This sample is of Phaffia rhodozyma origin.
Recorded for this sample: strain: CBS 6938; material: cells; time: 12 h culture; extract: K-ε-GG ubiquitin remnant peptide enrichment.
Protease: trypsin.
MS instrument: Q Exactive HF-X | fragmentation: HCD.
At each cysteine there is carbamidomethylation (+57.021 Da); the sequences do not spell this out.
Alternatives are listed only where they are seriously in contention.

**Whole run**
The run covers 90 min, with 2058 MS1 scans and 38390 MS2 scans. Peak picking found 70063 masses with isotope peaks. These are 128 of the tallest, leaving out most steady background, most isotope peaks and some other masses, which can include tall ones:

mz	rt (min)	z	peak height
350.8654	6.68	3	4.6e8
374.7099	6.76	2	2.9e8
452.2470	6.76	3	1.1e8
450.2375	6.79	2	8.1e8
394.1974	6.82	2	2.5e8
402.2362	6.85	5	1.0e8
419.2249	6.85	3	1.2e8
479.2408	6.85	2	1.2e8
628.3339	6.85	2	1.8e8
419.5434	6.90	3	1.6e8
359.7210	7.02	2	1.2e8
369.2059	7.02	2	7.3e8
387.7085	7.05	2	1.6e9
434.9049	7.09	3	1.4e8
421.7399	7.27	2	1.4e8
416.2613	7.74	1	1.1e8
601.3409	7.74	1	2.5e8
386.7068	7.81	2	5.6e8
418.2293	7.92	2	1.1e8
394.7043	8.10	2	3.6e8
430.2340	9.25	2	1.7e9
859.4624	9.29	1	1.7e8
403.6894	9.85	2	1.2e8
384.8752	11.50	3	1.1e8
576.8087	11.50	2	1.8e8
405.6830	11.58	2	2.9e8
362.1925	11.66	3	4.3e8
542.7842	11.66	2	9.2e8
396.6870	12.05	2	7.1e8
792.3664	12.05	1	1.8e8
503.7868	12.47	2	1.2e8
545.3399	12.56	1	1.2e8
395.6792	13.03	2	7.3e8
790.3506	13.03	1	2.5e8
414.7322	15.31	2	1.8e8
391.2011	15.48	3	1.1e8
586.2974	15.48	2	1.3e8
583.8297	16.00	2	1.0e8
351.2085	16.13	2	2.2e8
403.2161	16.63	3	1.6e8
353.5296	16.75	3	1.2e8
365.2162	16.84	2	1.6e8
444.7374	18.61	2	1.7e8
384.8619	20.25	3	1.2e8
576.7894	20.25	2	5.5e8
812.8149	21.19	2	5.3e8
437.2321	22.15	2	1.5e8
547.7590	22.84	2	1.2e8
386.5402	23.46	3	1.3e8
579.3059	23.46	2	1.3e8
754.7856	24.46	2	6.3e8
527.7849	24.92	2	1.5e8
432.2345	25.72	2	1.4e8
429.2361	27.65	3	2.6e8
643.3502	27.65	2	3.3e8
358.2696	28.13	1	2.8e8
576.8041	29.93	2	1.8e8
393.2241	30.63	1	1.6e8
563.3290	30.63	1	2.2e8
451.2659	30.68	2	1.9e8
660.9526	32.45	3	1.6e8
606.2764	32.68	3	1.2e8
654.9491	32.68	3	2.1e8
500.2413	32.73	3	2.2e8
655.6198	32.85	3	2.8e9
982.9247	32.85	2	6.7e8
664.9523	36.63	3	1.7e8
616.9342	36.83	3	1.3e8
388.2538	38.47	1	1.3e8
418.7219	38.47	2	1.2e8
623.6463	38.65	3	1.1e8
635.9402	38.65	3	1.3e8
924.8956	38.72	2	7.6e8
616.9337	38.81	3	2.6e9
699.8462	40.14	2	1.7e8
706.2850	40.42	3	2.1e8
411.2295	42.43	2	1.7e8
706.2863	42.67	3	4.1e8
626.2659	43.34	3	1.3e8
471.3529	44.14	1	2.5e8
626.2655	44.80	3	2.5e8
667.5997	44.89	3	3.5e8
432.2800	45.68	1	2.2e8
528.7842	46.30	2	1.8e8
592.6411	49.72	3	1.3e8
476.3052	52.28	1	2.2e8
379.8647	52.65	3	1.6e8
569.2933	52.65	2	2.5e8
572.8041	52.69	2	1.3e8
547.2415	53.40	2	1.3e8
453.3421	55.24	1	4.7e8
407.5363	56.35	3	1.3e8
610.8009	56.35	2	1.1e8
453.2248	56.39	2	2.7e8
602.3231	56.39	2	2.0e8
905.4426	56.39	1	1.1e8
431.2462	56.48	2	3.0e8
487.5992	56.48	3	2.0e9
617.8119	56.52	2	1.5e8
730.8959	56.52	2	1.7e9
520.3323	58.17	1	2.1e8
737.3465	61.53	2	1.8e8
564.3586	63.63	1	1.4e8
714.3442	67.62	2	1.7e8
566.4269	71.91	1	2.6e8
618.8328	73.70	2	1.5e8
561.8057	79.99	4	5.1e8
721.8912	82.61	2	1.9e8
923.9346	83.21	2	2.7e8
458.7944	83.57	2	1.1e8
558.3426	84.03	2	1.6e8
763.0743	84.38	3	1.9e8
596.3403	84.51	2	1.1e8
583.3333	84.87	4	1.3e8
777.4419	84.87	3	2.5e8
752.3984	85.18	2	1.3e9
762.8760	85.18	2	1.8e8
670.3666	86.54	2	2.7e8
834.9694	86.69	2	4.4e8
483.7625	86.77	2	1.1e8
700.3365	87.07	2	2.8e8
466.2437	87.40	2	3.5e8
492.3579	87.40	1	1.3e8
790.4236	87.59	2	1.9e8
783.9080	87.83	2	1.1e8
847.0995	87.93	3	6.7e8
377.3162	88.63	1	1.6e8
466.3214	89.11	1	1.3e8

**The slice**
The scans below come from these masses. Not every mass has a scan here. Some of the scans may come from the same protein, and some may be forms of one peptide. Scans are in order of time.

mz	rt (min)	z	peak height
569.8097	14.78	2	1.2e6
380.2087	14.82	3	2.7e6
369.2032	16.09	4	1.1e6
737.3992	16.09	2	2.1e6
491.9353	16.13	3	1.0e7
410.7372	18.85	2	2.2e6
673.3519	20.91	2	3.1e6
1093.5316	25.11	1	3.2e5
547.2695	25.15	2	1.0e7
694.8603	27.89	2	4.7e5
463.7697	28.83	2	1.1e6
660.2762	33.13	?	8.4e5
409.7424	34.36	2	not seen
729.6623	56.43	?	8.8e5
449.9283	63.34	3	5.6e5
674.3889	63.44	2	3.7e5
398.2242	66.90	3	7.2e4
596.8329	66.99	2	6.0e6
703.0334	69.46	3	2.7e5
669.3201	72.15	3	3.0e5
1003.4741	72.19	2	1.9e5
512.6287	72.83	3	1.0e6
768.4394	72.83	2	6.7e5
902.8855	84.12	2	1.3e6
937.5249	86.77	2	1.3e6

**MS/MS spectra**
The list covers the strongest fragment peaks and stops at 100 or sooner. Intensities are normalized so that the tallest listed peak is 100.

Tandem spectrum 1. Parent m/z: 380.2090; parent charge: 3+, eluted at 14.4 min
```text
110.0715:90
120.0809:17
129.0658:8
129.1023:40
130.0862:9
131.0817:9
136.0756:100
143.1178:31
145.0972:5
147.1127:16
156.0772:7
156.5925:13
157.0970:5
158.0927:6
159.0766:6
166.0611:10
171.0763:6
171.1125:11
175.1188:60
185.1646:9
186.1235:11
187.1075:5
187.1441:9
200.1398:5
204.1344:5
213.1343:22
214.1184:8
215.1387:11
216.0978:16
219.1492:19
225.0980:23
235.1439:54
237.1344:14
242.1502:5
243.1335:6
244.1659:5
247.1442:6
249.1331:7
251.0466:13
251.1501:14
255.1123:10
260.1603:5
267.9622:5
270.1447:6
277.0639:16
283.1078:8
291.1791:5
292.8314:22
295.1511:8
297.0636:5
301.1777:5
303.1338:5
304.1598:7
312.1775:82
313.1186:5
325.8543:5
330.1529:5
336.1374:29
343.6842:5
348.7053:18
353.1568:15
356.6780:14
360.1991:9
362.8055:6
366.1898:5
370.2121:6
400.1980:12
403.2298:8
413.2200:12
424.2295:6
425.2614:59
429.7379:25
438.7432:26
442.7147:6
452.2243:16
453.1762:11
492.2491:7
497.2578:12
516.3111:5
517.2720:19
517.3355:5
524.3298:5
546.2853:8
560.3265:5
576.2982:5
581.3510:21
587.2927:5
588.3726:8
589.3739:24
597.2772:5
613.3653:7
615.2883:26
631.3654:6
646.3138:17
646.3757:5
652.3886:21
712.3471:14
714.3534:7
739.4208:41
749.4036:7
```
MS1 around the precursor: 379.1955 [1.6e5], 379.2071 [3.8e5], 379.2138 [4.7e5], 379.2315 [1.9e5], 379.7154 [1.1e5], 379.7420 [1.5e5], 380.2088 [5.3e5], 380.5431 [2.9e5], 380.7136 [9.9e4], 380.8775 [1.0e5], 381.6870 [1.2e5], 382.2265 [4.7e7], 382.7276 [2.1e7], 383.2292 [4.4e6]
Assignments: y1 (175.1188), y2 (312.1775), y2^2 (156.5925), y3 (425.2614), y3^2 (213.1343), y4 (524.3298), y5 (581.3510), y5^2 (291.1791), y6 (652.3886), y7 (739.4208), y7^2 (370.2121), y7^3 (247.1442), y8^2 (438.7432), y8^3 (292.8314), y9^3 (325.8543), b3 (400.1980), b6 (615.2883), b7 (714.3534), y1-NH3 (158.0927), y2-NH3 (295.1511), y8-H2O^2 (429.7379), b6-H2O (597.2772), a2 (235.1439), a6 (587.2927), int(AG) (129.0658), int(GV-CO) (129.1023), int(SA-CO) (131.0817), int(GV) (157.0970), int(SA) (159.0766), int(SAG) (216.0978), int(HS) (225.0980), int(VH) (237.1344), int(IH) (251.1501), int(HSAG) (353.1568), imm(H) (110.0715), imm(Y) (136.0756)
Peptide: YVHSAGVIHR
Match confidence: 0.99
Not ruled out: none in contention

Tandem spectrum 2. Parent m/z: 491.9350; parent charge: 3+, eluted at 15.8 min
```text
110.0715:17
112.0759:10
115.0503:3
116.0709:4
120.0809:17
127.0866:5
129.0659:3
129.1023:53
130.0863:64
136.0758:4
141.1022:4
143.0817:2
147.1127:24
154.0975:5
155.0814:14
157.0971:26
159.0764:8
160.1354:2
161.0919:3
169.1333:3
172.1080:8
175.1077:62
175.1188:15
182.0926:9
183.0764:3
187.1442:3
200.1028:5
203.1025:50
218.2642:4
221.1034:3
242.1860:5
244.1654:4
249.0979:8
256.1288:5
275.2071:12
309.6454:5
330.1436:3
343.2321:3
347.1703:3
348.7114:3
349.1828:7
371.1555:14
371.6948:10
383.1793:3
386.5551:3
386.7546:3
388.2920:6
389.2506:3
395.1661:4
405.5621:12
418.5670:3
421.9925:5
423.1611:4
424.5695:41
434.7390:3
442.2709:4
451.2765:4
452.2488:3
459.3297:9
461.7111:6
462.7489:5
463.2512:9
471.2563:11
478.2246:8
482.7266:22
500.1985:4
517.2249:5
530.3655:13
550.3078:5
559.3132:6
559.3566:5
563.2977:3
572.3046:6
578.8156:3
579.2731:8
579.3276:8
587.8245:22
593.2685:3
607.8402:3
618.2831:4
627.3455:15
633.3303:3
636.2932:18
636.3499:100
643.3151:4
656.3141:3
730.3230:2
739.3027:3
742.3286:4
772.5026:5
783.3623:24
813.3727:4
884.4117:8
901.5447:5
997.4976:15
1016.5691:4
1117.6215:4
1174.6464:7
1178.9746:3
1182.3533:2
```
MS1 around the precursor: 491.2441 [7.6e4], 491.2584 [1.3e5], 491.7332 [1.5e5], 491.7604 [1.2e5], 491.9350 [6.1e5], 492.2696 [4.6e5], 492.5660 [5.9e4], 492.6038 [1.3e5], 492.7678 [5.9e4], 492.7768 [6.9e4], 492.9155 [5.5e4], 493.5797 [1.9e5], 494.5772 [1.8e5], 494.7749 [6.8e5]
Assignments: y1 (147.1127), y2 (275.2071), y3 (388.2920), y4 (459.3297), y5 (530.3655), y6 (772.5026), y6^2 (386.7546), y7 (901.5447), y7^2 (451.2765), y8 (1016.5691), y9 (1117.6215), y9^2 (559.3132), y10 (1174.6464), y10^2 (587.8245), y11^2 (636.3499), y11^3 (424.5695), b2 (203.1025), y1-H2O (129.1023), y1-NH3 (130.0863), y7-H2O^2 (442.2709), y9-H2O^2 (550.3078), y10-H2O^2 (578.8156), y11-H2O^2 (627.3455), a2 (175.1077), int(PG-CO) (127.0866), int(AA) (143.0817), int(PG) (155.0814), int(GT) (159.0764), int(LK) (242.1860), int(TPG) (256.1288), int(PGTD) (371.1555), int(PGTDE) (500.1985)
Peptide: TTPGTDEK(+114.04)AALKK
Match confidence: 0.99
Not ruled out: none in contention

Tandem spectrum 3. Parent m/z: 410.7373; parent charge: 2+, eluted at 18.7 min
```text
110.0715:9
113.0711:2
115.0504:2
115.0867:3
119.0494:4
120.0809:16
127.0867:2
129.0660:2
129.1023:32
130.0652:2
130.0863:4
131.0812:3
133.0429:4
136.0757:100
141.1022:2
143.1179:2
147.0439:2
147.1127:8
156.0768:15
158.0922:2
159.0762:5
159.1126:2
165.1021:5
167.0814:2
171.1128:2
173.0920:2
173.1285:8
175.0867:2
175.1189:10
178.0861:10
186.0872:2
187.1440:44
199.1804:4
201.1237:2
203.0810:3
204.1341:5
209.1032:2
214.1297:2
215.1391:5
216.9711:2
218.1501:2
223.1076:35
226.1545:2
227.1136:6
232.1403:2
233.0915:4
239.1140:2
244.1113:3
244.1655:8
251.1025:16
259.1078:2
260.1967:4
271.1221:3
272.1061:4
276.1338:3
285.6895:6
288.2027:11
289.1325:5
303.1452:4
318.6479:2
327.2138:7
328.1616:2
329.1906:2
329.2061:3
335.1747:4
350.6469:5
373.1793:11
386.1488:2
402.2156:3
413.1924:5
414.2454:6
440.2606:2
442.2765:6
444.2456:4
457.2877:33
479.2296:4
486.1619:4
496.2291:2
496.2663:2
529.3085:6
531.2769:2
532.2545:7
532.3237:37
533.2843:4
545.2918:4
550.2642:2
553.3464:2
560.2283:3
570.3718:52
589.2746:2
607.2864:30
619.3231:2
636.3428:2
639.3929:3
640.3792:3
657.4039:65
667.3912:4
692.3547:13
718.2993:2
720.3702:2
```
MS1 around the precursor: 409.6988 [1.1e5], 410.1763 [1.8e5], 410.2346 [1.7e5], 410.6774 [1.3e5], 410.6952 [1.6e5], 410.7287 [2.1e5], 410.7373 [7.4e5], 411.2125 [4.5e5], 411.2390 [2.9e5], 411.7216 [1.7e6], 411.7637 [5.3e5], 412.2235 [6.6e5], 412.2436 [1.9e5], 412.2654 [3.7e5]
Assignments: y1 (147.1127), y2 (244.1655), y4 (457.2877), y5 (570.3718), y5^2 (285.6895), y6 (657.4039), y6^2 (329.2061), b2 (251.1025), y1-H2O (129.1023), y1-NH3 (130.0863), y2-H2O (226.1545), y4-NH3 (440.2606), y5-NH3 (553.3464), y6-H2O (639.3929), y6-NH3 (640.3792), b2-H2O (233.0915), a2 (223.1076), int(LG-CO) (143.1179), int(LG) (171.1128), int(SL-CO) (173.1285), int(SL) (201.1237), int(GR) (214.1297), int(LGR) (327.2138), int(SLGR) (414.2454), imm(Y) (136.0757)
Peptide: YSLGRPK
Match confidence: 0.85
Not ruled out: none in contention
Probably co-isolated: TLGAGSMGK, charge 2, m/z 411.21; its peaks: y2 (204.1341), b2 (215.1391), y3 (335.1747), y5 (479.2296), y6 (550.2642), y7 (607.2864), y8 (720.3702)

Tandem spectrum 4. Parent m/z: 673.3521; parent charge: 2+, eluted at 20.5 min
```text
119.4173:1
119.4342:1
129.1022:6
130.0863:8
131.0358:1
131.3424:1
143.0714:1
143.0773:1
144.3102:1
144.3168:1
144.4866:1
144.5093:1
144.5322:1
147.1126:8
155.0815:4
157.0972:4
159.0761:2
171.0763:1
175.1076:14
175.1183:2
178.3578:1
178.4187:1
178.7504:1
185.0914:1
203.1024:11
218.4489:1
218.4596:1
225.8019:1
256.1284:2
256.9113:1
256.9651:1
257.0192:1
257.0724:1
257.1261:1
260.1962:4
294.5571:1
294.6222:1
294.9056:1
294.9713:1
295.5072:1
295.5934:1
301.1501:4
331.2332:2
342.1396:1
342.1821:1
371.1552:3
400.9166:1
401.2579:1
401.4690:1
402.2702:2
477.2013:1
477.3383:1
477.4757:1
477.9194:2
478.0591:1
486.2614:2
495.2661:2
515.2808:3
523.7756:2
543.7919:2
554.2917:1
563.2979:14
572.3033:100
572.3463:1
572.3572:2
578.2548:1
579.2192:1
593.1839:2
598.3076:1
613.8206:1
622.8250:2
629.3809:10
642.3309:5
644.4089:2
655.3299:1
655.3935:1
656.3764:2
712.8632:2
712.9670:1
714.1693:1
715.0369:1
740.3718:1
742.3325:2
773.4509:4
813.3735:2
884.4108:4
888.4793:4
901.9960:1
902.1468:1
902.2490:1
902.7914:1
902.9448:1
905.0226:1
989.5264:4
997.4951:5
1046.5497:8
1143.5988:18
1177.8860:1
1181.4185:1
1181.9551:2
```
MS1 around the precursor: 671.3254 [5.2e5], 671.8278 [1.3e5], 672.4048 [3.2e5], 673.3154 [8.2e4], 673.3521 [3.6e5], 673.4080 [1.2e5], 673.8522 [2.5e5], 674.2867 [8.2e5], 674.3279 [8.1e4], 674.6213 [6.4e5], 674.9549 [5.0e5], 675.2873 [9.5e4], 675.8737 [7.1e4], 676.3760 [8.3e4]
Compared with scan 2, the neutral mass is about 128.09 Da lighter. The peaks in common include that scan's b2 and y1. Shifted by that mass: that scan's y3 to 260.1962 (y2 here), y4 to 331.2332 (y3 here), y5 to 402.2702 (y4 here), y6 to 644.4089 (y5 here), y7 to 773.4509 (y6 here).
Assignments: y1 (147.1126), y2 (260.1962), y3 (331.2332), y4 (402.2702), y5 (644.4089), y6 (773.4509), y7 (888.4793), y8 (989.5264), y8^2 (495.2661), y9 (1046.5497), y9^2 (523.7756), y10 (1143.5988), y10^2 (572.3033), y11^2 (622.8250), b2 (203.1024), y1-H2O (129.1022), y1-NH3 (130.0863), y8-H2O^2 (486.2614), y10-H2O^2 (563.2979), y11-H2O^2 (613.8206), b2-H2O (185.0914), a2 (175.1076), int(PG) (155.0815), int(GT) (159.0761), int(TPG) (256.1284), int(PGTD) (371.1552), int(PGTDEK(+114.04)) (742.3325)
Peptide: TTPGTDEK(+114.04)AALK
Match confidence: 0.99
Not ruled out: none in contention

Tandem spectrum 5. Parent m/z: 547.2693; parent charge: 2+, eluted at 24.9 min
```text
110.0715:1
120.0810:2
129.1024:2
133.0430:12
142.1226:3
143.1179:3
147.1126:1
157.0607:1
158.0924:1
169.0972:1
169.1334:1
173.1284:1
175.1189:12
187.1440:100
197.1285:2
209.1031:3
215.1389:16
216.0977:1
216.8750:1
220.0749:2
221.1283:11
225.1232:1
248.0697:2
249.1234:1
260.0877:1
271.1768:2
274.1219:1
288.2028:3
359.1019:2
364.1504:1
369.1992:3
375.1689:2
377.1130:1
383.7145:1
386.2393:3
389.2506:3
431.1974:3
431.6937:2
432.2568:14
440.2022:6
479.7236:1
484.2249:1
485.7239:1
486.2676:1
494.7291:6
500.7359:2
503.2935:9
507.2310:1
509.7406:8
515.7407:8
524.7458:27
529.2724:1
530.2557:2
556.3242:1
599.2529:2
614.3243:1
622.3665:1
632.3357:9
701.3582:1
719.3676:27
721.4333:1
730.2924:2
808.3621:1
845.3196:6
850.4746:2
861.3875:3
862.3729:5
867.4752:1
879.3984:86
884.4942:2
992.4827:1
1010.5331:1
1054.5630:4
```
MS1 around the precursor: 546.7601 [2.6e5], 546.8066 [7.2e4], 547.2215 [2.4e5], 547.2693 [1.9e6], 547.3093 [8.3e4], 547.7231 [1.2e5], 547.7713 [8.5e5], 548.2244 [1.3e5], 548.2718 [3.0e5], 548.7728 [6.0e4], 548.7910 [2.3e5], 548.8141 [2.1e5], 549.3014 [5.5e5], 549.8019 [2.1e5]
Assignments: y1 (175.1189), y2 (288.2028), y3 (389.2506), y4 (503.2935), y5 (632.3357), y6 (719.3676), y7 (879.3984), y7^2 (440.2022), y8 (992.4827), b2 (215.1389), b3 (375.1689), y1-NH3 (158.0924), y2-NH3 (271.1768), y4-NH3 (486.2676), y5-H2O (614.3243), y6-H2O (701.3582), y7-H2O (861.3875), y7-NH3 (862.3729), y7-H2O^2 (431.1974), y7-NH3^2 (431.6937), b2-H2O (197.1285), a2 (187.1440), int(NT) (216.0977), int(CS-CO) (220.0749), int(CS) (248.0697), int(IC) (274.1219), int(CSE-H2O) (359.1019), int(CSE) (377.1130), imm(C(cam)) (133.0430)
Peptide: TICSENTLR
Match confidence: 0.99
Not ruled out: none in contention
Probably co-isolated: TFDMDDGHR, charge 2, m/z 547.22; its peaks: b2 (249.1234), b3 (364.1504), y3 (369.1992), y4 (484.2249), y5 (599.2529), y6 (730.2924), y7 (845.3196)

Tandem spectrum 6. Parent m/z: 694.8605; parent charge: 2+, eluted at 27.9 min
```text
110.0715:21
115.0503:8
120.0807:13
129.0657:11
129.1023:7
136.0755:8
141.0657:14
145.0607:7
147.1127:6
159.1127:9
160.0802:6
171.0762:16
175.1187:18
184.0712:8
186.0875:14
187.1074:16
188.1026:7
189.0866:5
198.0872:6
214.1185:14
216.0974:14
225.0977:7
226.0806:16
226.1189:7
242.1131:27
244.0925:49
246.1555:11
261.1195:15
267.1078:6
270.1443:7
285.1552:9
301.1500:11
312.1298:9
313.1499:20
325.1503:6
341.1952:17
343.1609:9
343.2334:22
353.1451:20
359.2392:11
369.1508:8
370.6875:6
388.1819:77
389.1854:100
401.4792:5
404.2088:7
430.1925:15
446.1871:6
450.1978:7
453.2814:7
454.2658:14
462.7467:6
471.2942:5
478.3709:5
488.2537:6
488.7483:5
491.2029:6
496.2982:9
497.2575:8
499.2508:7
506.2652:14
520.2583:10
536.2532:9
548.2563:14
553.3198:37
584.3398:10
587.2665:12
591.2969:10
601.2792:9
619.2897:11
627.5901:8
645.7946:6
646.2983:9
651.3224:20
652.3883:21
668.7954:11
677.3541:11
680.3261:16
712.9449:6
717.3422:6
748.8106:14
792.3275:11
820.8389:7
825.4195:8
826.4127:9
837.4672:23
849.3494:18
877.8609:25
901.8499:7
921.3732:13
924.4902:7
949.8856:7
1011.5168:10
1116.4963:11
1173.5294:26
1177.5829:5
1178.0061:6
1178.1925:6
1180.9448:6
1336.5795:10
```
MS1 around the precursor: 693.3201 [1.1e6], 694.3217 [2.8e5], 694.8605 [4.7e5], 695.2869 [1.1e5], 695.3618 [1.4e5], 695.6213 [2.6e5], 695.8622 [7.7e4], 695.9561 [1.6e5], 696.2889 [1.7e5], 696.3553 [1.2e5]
Assignments: none made
Peptide: unassigned

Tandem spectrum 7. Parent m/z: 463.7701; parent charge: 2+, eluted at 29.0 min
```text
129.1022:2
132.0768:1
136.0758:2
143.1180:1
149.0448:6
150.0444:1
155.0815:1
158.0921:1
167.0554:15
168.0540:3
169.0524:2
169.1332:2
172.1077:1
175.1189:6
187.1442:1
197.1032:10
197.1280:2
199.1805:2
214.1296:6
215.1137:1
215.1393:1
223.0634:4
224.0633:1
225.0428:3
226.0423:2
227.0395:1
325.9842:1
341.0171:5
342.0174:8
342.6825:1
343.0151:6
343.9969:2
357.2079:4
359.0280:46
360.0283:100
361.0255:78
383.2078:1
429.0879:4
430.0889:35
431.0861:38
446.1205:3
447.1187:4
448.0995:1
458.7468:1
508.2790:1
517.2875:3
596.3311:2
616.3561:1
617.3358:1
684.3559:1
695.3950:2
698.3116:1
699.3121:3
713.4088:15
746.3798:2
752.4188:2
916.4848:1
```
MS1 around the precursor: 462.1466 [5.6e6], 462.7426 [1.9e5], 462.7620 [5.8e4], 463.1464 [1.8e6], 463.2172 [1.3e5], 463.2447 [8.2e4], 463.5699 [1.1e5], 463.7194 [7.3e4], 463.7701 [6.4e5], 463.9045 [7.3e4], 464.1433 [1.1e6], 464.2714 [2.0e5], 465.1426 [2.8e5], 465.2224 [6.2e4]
Assignments: y1 (175.1189), y4 (517.2875), y5 (616.3561), y6 (713.4088), y6^2 (357.2079), b2 (214.1296), b5 (596.3311), b6 (695.3950), b7 (752.4188), y1-NH3 (158.0921), y2-NH3 (215.1137), b2-NH3 (197.1032)
Peptide: GRPVWVGR
Match confidence: 0.90
Not ruled out: none in contention

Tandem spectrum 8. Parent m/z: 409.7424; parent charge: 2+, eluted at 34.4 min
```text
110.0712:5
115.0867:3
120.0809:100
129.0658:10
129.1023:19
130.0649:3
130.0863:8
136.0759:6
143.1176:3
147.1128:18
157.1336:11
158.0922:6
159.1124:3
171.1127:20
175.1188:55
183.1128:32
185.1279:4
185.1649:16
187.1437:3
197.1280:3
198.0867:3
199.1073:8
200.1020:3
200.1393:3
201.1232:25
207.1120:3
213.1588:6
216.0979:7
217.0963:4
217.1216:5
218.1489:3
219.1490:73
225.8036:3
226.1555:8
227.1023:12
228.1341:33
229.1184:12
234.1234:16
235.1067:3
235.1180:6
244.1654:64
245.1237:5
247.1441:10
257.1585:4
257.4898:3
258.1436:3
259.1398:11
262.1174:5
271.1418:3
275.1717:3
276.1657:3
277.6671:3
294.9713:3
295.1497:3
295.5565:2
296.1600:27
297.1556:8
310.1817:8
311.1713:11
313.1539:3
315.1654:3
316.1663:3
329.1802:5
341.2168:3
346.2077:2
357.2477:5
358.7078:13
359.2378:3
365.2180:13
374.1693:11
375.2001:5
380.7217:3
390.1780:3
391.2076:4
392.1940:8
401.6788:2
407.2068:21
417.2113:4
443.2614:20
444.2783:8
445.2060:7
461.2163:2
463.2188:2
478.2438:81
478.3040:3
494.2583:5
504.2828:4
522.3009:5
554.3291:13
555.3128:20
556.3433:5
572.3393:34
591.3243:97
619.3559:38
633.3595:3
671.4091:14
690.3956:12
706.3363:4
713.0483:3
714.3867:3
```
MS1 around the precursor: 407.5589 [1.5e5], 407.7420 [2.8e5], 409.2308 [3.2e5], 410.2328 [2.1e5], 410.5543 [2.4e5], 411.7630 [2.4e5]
Assignments: y1 (147.1128), y2 (244.1654), y3 (357.2477), y4 (444.2783), y5 (572.3393), y6 (671.4091), b2 (247.1441), b3 (375.2001), y1-H2O (129.1023), y1-NH3 (130.0863), y2-H2O (226.1555), y5-H2O (554.3291), y5-NH3 (555.3128), y5-H2O^2 (277.6671), b4-NH3 (445.2060), a2 (219.1490), int(VQS-H2O) (297.1556), int(QSL-H2O) (311.1713), int(VQS) (315.1654), int(QSL) (329.1802), imm(F) (120.0809)
Peptide: FVQSLPK
Match confidence: 0.99
Not ruled out: none in contention
Probably co-isolated: GAVLAMTR, charge 2, m/z 409.73; its peaks: b2 (129.0658), y1 (175.1188), b3 (228.1341), y2 (276.1657), b4 (341.2168), y3 (407.2068), y4 (478.2438), y5 (591.3243), y6 (690.3956)

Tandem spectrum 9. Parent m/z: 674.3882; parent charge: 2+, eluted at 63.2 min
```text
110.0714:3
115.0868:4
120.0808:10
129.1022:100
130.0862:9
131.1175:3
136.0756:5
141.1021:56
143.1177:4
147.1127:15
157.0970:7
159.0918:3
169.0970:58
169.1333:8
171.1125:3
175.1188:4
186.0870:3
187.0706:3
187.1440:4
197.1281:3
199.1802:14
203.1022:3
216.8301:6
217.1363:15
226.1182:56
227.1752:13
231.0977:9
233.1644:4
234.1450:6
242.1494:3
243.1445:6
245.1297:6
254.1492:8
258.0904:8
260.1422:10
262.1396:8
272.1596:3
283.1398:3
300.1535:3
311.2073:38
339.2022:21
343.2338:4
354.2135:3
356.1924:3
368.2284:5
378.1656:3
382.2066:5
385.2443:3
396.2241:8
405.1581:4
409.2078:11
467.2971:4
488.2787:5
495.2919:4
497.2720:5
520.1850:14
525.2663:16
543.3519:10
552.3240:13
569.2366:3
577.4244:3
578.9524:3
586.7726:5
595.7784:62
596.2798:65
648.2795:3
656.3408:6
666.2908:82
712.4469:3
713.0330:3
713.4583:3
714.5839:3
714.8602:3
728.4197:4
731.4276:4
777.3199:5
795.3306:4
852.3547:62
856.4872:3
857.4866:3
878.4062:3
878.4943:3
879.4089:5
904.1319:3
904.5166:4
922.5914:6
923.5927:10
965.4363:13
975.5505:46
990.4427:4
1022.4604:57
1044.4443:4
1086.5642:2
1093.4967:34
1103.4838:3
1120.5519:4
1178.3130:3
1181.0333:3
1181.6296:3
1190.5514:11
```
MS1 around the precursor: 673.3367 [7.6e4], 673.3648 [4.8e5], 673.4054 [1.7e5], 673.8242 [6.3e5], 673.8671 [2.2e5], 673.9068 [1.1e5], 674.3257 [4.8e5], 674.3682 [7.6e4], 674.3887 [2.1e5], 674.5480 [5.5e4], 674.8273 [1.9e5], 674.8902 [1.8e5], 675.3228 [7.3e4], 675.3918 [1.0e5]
Assignments: y1 (147.1127), y2 (234.1450), y5 (543.3519), y7 (731.4276), y8 (878.4943), y9 (975.5505), y9^2 (488.2787), y10^2 (552.3240), b2 (245.1297), y1-H2O (129.1022), y1-NH3 (130.0862), a2 (217.1363), imm(F) (120.0808)
Peptide: IMKPFSTPVLSK
Match confidence: 0.90
Not ruled out: none in contention
Probably co-isolated: GVPAGLGEPCFDK, charge 2, m/z 673.82; its peaks: b2 (157.0970), b3 (254.1492), y2 (262.1396), b5 (382.2066), y3 (409.2078), b6 (495.2919), y4 (569.2366), y5 (666.2908), y6 (795.3306), y7 (852.3547), y8 (965.4363), y9 (1022.4604), y10 (1093.4967), y11 (1190.5514)

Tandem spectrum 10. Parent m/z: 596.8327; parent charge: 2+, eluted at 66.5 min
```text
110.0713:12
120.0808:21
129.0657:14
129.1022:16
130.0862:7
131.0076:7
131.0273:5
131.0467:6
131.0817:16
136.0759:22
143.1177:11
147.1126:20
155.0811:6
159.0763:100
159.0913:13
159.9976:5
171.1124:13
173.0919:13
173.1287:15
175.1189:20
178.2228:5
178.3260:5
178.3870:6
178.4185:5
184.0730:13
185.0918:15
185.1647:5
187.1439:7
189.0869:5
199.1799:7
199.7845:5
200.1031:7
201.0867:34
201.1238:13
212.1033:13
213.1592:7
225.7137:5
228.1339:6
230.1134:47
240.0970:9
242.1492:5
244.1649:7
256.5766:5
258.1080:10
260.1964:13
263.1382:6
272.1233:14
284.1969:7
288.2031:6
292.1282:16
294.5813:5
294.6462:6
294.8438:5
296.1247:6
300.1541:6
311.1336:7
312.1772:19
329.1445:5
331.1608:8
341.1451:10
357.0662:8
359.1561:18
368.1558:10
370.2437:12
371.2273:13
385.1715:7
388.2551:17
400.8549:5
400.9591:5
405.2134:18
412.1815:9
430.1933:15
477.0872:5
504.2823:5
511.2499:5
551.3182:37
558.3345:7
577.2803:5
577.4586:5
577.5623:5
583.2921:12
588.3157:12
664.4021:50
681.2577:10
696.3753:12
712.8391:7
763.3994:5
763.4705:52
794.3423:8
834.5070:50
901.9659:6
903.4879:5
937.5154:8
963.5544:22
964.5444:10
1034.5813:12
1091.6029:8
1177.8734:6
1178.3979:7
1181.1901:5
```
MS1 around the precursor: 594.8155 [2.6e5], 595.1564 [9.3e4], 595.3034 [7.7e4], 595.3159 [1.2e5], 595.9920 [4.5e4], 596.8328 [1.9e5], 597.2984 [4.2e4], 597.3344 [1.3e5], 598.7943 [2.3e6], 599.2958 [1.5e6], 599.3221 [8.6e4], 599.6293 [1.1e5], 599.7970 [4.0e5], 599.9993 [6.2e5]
Assignments: y1 (147.1126), y2 (260.1964), y3 (388.2551), y4 (551.3182), y5 (664.4021), y6 (763.4705), y7 (834.5070), y8 (963.5544), y9 (1034.5813), y10 (1091.6029), b2 (159.0763), b3 (230.1134), b4 (359.1561), b5 (430.1933), y1-H2O (129.1022), y1-NH3 (130.0862), y3-H2O (370.2437), y3-NH3 (371.2273), b3-H2O (212.1033), b4-H2O (341.1451), b5-H2O (412.1815), b6-H2O (511.2499), a2 (131.0817), a4 (331.1608), prec-NH3^2 (588.3157), int(GA) (129.0657), int(AV-CO) (143.1177), int(AV) (171.1124), int(AE-CO) (173.0919), int(VL-CO) (185.1647), int(AE) (201.0867), int(VL) (213.1592), int(GAE-H2O) (240.0970), int(QI) (242.1492), int(GAE) (258.1080), int(AEA) (272.1233), int(AVL) (284.1969), int(YQ) (292.1282), int(EAV) (300.1541), int(GAEA) (329.1445), int(LYQ) (405.2134), int(VLYQ) (504.2823), imm(Y) (136.0759)
Peptide: TGAEAVLYQIK
Match confidence: 0.99
Not ruled out: none in contention

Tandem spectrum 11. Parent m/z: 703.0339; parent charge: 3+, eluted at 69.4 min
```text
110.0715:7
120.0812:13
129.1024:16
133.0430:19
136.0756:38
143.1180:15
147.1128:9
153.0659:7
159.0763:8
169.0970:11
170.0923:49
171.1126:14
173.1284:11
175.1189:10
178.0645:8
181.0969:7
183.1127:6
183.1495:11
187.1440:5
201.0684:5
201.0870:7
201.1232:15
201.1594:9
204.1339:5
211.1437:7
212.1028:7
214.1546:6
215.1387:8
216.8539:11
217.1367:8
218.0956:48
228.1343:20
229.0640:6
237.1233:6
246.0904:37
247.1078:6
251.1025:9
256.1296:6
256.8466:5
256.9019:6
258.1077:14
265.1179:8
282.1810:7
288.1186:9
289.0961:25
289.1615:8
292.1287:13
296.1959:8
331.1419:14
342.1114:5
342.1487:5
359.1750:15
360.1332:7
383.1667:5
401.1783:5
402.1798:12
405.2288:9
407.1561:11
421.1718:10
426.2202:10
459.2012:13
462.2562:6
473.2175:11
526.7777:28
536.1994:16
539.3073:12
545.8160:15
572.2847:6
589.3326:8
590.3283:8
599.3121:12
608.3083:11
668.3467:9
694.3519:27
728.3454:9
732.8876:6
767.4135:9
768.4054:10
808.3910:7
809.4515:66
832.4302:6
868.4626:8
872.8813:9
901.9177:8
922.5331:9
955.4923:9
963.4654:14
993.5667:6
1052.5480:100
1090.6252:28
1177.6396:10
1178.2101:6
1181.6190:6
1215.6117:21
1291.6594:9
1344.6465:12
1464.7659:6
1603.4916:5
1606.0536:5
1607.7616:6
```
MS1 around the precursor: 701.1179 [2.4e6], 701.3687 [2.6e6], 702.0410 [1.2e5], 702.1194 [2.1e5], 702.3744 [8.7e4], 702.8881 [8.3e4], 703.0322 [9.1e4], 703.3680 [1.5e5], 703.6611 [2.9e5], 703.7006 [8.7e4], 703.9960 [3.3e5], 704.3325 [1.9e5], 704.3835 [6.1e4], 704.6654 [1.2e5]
Assignments: y1 (147.1128), y4 (462.2562), y5 (599.3121), y7 (809.4515), y7^2 (405.2288), y8 (922.5331), y9 (993.5667), y10 (1090.6252), y10^2 (545.8160), y11^2 (589.3326), y14 (1464.7659), y14^2 (732.8876), y15^2 (768.4054), b2 (171.1126), b3 (331.1419), b4 (459.2012), b5 (572.2847), y1-H2O (129.1024), a2 (143.1180), int(SPA) (256.1296), int(PAL) (282.1810), int(SAE) (288.1186), int(ACQ) (360.1332), int(CQI) (402.1798), int(ACQI) (473.2175), imm(H) (110.0715), imm(C(cam)) (133.0430)
Peptide: VACQIASAESPALPIHSIDK
Match confidence: 0.99
Not ruled out: none in contention
Probably co-isolated: NMIDYQEYPSTVELHNR, charge 3, m/z 703.66; its peaks: y1 (175.1189), b2 (246.0904), y2 (289.1615), b3 (359.1750), y3 (426.2202), y4 (539.3073), y5 (668.3467), y6 (767.4135), y7 (868.4626), y8 (955.4923), y9 (1052.5480), y10 (1215.6117), y11 (1344.6465)

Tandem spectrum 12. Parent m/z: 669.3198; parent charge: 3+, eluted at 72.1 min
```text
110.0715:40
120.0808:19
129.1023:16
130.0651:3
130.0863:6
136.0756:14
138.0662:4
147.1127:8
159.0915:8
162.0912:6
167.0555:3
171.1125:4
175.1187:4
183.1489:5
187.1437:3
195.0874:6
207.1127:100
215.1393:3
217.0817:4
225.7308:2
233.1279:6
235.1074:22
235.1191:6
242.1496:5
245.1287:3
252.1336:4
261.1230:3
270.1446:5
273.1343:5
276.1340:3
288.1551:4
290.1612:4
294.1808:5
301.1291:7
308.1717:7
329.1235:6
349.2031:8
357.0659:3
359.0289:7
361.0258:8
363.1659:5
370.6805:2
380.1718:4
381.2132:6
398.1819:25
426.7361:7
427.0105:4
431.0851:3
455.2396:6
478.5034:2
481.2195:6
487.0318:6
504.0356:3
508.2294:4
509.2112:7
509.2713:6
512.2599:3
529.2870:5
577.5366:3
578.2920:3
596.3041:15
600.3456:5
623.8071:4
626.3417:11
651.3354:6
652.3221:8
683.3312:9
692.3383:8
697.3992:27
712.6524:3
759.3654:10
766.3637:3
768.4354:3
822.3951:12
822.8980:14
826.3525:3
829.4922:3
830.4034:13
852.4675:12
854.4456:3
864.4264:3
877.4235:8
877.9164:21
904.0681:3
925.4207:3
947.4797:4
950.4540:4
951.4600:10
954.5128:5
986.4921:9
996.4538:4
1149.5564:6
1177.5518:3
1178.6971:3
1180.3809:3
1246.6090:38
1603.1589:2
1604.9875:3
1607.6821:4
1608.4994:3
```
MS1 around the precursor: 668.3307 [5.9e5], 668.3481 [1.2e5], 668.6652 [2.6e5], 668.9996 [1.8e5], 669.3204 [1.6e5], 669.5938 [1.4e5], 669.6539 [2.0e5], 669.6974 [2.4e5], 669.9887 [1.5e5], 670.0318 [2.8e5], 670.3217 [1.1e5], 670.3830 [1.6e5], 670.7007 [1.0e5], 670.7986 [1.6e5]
Assignments: y1 (147.1127), y2 (294.1808), y3 (381.2132), y5 (509.2713), y6 (596.3041), y7 (759.3654), y8 (830.4034), y10 (986.4921), y11 (1149.5564), y12 (1246.6090), y12^2 (623.8071), y13^2 (692.3383), y15^2 (822.3951), b2 (235.1074), b3 (363.1659), y1-H2O (129.1023), y1-NH3 (130.0863), y6-H2O (578.2920), y13-H2O^2 (683.3312), y16-H2O^2 (877.4235), y16-NH3^2 (877.9164), a2 (207.1127), int(VA) (171.1125), int(PY-CO) (233.1279), int(HP) (235.1191), int(PY) (261.1230), int(YH-CO) (273.1343), int(FQ) (276.1340), int(YH) (301.1291), int(PYH) (398.1819), imm(H) (110.0715), imm(F) (120.0808), imm(Y) (136.0756), y15^2 13C (822.8980)
Peptide: SFQPYHPYGVAYSGASFK
Match confidence: 0.99
Not ruled out: none in contention

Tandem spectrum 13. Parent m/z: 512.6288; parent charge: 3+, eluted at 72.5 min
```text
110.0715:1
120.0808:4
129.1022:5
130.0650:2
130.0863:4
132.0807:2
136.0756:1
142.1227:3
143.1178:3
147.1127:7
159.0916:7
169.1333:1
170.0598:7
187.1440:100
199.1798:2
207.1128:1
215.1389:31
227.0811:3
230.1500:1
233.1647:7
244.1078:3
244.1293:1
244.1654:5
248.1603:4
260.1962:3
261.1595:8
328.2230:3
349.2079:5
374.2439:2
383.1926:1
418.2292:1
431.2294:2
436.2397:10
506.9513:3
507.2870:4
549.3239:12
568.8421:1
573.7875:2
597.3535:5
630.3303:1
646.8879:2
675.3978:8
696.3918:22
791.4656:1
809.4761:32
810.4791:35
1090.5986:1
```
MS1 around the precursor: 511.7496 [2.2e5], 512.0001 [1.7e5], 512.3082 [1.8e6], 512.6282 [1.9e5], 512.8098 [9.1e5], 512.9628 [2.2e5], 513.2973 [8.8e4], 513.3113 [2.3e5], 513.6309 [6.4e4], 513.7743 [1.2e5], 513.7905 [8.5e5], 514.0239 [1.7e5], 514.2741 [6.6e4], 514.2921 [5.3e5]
Assignments: y1 (147.1127), y2 (260.1962), y3^2 (187.1440), y10^2 (568.8421), y11^2 (597.3535), y12^2 (646.8879), y13^2 (675.3978), b2 (244.1078), y1-H2O (129.1022), y1-NH3 (130.0863), b11-NH3^2 (573.7875), b12-NH3^2 (630.3303), prec-NH3^3 (506.9513), imm(W) (159.0916), prec-NH3^3 13C (507.2870)
Peptide: WGVGPVRPEQGLLK
Match confidence: 0.99
Not ruled out: none in contention
Probably co-isolated: TIIFLSTTK, charge 2, m/z 512.31; its peaks: b2 (215.1389), y2 (248.1603), b3 (328.2230), y3 (349.2079), y4 (436.2397), y5 (549.3239), y6 (696.3918), y7 (809.4761)

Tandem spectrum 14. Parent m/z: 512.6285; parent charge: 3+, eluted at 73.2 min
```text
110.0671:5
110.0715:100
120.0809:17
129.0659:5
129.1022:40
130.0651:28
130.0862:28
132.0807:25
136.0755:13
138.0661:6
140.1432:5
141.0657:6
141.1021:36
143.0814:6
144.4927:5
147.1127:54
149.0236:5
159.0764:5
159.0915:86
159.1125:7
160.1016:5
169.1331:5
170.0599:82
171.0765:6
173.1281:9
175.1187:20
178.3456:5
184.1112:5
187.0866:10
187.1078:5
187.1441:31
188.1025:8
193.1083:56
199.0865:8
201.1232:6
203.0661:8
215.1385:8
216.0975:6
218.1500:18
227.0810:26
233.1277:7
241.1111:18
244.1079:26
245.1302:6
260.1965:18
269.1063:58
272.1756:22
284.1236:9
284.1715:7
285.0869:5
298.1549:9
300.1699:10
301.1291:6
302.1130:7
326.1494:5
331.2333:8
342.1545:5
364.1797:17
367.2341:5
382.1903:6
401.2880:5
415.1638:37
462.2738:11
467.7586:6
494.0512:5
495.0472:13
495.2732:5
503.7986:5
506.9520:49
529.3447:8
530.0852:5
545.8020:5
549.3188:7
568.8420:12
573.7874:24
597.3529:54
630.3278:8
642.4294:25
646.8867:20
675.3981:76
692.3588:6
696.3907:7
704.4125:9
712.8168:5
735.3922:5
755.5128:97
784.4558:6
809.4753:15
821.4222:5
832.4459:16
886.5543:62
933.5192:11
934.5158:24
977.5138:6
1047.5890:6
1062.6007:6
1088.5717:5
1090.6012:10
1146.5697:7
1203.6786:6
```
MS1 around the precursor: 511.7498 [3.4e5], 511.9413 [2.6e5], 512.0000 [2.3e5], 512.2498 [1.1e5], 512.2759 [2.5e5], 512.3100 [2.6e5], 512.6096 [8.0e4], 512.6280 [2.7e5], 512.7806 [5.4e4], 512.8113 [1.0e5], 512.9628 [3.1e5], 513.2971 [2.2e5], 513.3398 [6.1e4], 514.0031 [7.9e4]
Same precursor as scan 13. The peaks in common include that scan's b2, y1, y2, y3^2, y10^2, y11^2, y12^2 and y13^2.
Assignments: y1 (147.1127), y2 (260.1965), y3^2 (187.1441), y7 (784.4558), y10^2 (568.8420), y11^2 (597.3529), y12^2 (646.8867), y13^2 (675.3981), b2 (244.1079), y1-H2O (129.1022), y1-NH3 (130.0862), y8-NH3^2 (462.2738), b4-H2O (382.1903), b7-NH3 (735.3922), b8-NH3 (832.4459), b10-H2O (1088.5717), b11-NH3 (1146.5697), b11-NH3^2 (573.7874), b12-NH3^2 (630.3278), prec-NH3^3 (506.9520), imm(W) (159.0915)
Peptide: WGVGPVRPEQGLLK
Match confidence: 0.99
Not ruled out: none in contention

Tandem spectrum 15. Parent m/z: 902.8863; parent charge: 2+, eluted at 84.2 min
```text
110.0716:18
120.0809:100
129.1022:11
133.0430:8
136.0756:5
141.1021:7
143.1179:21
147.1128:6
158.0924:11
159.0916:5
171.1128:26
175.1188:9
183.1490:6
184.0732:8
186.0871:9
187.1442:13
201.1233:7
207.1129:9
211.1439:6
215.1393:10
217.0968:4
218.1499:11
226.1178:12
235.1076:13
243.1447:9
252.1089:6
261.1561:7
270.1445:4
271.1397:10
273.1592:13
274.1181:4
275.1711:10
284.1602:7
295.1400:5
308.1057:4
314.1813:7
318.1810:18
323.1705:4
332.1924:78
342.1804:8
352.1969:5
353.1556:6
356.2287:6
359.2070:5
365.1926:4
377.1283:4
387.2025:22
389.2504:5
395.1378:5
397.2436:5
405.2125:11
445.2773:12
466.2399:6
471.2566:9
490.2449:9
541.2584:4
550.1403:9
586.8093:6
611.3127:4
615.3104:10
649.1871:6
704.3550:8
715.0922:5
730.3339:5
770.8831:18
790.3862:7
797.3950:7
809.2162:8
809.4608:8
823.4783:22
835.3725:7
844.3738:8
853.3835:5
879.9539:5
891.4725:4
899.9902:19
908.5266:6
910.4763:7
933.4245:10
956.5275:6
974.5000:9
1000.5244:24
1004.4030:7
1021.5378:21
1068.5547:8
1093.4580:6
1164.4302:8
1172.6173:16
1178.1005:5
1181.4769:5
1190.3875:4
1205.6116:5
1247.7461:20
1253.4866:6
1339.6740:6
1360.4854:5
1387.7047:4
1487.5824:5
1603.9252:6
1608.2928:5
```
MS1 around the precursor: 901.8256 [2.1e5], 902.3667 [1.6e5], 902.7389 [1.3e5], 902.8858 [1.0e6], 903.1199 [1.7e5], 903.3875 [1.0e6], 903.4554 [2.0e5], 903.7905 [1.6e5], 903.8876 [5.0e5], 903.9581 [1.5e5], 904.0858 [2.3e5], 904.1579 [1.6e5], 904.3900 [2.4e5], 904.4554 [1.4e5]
Assignments: y2 (332.1924), y3 (445.2773), y6 (704.3550), y9 (933.4245), y10 (1093.4580), y11 (1253.4866), y13 (1487.5824), b2 (171.1128), b3 (318.1810), b4 (405.2125), b13 (1360.4854), y2-H2O (314.1813), b4-H2O (387.2025), a2 (143.1179), int(SFC-H2O) (377.1283), int(SFC) (395.1378), int(DLK(+114.04)) (471.2566), imm(F) (120.0809), imm(C(cam)) (133.0430)
Peptide: GLFSFCCGGDGSDLK(+114.04)A
Match confidence: 0.99
Not ruled out: none in contention

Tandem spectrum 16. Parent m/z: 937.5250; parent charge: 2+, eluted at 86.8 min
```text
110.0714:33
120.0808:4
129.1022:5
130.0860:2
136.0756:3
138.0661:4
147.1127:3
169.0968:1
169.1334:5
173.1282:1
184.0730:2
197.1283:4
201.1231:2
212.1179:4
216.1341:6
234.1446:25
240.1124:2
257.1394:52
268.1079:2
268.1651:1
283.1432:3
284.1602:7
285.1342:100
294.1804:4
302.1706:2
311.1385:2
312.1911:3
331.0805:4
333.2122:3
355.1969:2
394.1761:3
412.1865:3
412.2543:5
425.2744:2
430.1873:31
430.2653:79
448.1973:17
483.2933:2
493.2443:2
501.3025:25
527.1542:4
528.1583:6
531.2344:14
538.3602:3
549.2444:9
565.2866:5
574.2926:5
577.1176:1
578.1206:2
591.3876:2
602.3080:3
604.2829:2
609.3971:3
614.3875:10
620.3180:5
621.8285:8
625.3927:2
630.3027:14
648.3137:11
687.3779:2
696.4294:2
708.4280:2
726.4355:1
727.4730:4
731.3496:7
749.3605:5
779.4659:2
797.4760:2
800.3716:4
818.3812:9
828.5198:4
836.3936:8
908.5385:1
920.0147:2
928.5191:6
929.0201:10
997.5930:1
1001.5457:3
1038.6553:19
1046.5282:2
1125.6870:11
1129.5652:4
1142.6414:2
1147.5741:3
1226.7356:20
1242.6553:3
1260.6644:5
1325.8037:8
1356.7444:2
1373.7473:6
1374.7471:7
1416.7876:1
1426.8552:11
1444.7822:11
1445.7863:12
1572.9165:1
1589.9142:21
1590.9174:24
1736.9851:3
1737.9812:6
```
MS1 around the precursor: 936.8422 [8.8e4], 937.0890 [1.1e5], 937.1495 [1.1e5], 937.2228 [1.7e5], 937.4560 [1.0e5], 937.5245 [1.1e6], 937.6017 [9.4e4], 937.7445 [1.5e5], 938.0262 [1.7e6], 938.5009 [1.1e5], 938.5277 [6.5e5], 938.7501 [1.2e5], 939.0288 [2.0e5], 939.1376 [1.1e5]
Assignments: y1 (147.1127), y2 (234.1446), y3 (333.2122), y4 (430.2653), y5 (501.3025), y6 (614.3875), y7 (727.4730), y8 (828.5198), y10 (1038.6553), y11 (1125.6870), y12 (1226.7356), y13 (1325.8037), y14 (1426.8552), y15 (1589.9142), y16 (1736.9851), b2 (285.1342), b3 (448.1973), b4 (549.2444), b5 (648.3137), b6 (749.3605), b7 (836.3936), b9 (1046.5282), b10 (1147.5741), b10^2 (574.2926), b11 (1260.6644), b12 (1373.7473), b12^2 (687.3779), b13 (1444.7822), y1-H2O (129.1022), y1-NH3 (130.0860), y2-H2O (216.1341), y4-H2O (412.2543), y5-H2O (483.2933), b3-H2O (430.1873), b4-H2O (531.2344), b5-H2O (630.3027), b6-H2O (731.3496), b7-H2O (818.3812), b10-H2O (1129.5652), b10-H2O^2 (565.2866), b11-H2O (1242.6553), b11-H2O^2 (621.8285), a2 (257.1394), a5 (620.3180), a13 (1416.7876), prec-H2O^2 (928.5191), int(AP) (169.0968), int(PV-CO) (169.1334), int(TV-CO) (173.1282), int(PV) (197.1283), int(TV) (201.1231), int(APV) (268.1651), int(FY-CO) (283.1432), int(PVS) (284.1602), int(PLT-H2O) (294.1804), int(TVT) (302.1706), int(FY) (311.1385), int(PLT) (312.1911), int(APVS) (355.1969), int(FYT-H2O) (394.1761), int(FYT) (412.1865), int(PLTL) (425.2744), int(PLTLL) (538.3602), int(PLTLLA) (609.3971), imm(H) (110.0714), imm(F) (120.0808), imm(Y) (136.0756), prec-H2O^2 13C (929.0201), b12 13C (1374.7471), b13 13C (1445.7863), y15 13C (1590.9174), y16 13C (1737.9812)
Peptide: HFYTVTSPLTLLAPVSK
Match confidence: 0.99
Not ruled out: none in contention

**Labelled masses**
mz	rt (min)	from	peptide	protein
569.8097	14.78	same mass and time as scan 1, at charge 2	YVHSAGVIHR	Mitogen-activated protein kinase (A0A0F7SEJ1)
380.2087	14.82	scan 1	YVHSAGVIHR	Mitogen-activated protein kinase (A0A0F7SEJ1)
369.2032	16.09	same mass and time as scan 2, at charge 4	TTPGTDEK(+114.04)AALKK	1,4-benzoquinone reductase-like (A0A0F7SJW2)
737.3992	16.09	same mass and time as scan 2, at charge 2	TTPGTDEK(+114.04)AALKK	1,4-benzoquinone reductase-like (A0A0F7SJW2)
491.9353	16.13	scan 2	TTPGTDEK(+114.04)AALKK	1,4-benzoquinone reductase-like (A0A0F7SJW2)
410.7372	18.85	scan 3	YSLGRPK	3-isopropylmalate dehydrogenase (A0A0F7SV91)
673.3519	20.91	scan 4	TTPGTDEK(+114.04)AALK	1,4-benzoquinone reductase-like (A0A0F7SJW2)
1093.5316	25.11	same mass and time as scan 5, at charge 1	TICSENTLR	Mitogen-activated protein kinase (A0A0F7SEJ1)
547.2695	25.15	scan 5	TICSENTLR	Mitogen-activated protein kinase (A0A0F7SEJ1)
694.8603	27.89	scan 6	unlabelled	-
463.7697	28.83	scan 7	GRPVWVGR	MTC1
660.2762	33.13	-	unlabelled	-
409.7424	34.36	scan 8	FVQSLPK	Mitogen-activated protein kinase (A0A0F7SEJ1)
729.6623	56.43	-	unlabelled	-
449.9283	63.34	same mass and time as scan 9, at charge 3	IMKPFSTPVLSK	Mitogen-activated protein kinase (A0A0F7SEJ1)
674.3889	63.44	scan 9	IMKPFSTPVLSK	Mitogen-activated protein kinase (A0A0F7SEJ1)
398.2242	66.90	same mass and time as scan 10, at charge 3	TGAEAVLYQIK	1,4-benzoquinone reductase-like (A0A0F7SJW2)
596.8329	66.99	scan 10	TGAEAVLYQIK	1,4-benzoquinone reductase-like (A0A0F7SJW2)
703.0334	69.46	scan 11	VACQIASAESPALPIHSIDK	3-isopropylmalate dehydrogenase (A0A0F7SV91)
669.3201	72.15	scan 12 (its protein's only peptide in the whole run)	SFQPYHPYGVAYSGASFK	Predicted membrane protein (A0A0F7SRC6) (rests on one peptide)
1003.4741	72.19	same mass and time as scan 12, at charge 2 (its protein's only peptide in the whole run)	SFQPYHPYGVAYSGASFK	Predicted membrane protein (A0A0F7SRC6) (rests on one peptide)
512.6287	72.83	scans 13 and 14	WGVGPVRPEQGLLK	3-isopropylmalate dehydrogenase (A0A0F7SV91)
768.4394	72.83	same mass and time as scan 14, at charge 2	WGVGPVRPEQGLLK	3-isopropylmalate dehydrogenase (A0A0F7SV91)
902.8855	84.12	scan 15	GLFSFCCGGDGSDLK(+114.04)A	1,4-benzoquinone reductase-like (A0A0F7SJW2)
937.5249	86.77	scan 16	HFYTVTSPLTLLAPVSK	MTC1

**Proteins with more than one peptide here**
- Scans 1, 5, 8 and 9: 4 peptides of Mitogen-activated protein kinase (A0A0F7SEJ1, Phaffia rhodozyma). These scans cover residues 52-63, 132-141 and 241-256 of its 365 residues.
- Scans 2, 4, 10 and 15: 4 peptides of 1,4-benzoquinone reductase-like (A0A0F7SJW2, Phaffia rhodozyma). These scans cover residues 33-43, 379-391 and 398-413 of its 413 residues.
- Scans 3, 11, 13 and 14: 3 peptides of 3-isopropylmalate dehydrogenase (A0A0F7SV91, Phaffia rhodozyma). These scans cover residues 81-94, 172-191 and 315-321 of its 1529 residues.
- Scans 7 and 16: 2 peptides of Mitochondrial carrier protein (MTC1, A0A0F7SMA2, Phaffia rhodozyma). These scans cover residues 30-46 and 66-73 of its 362 residues.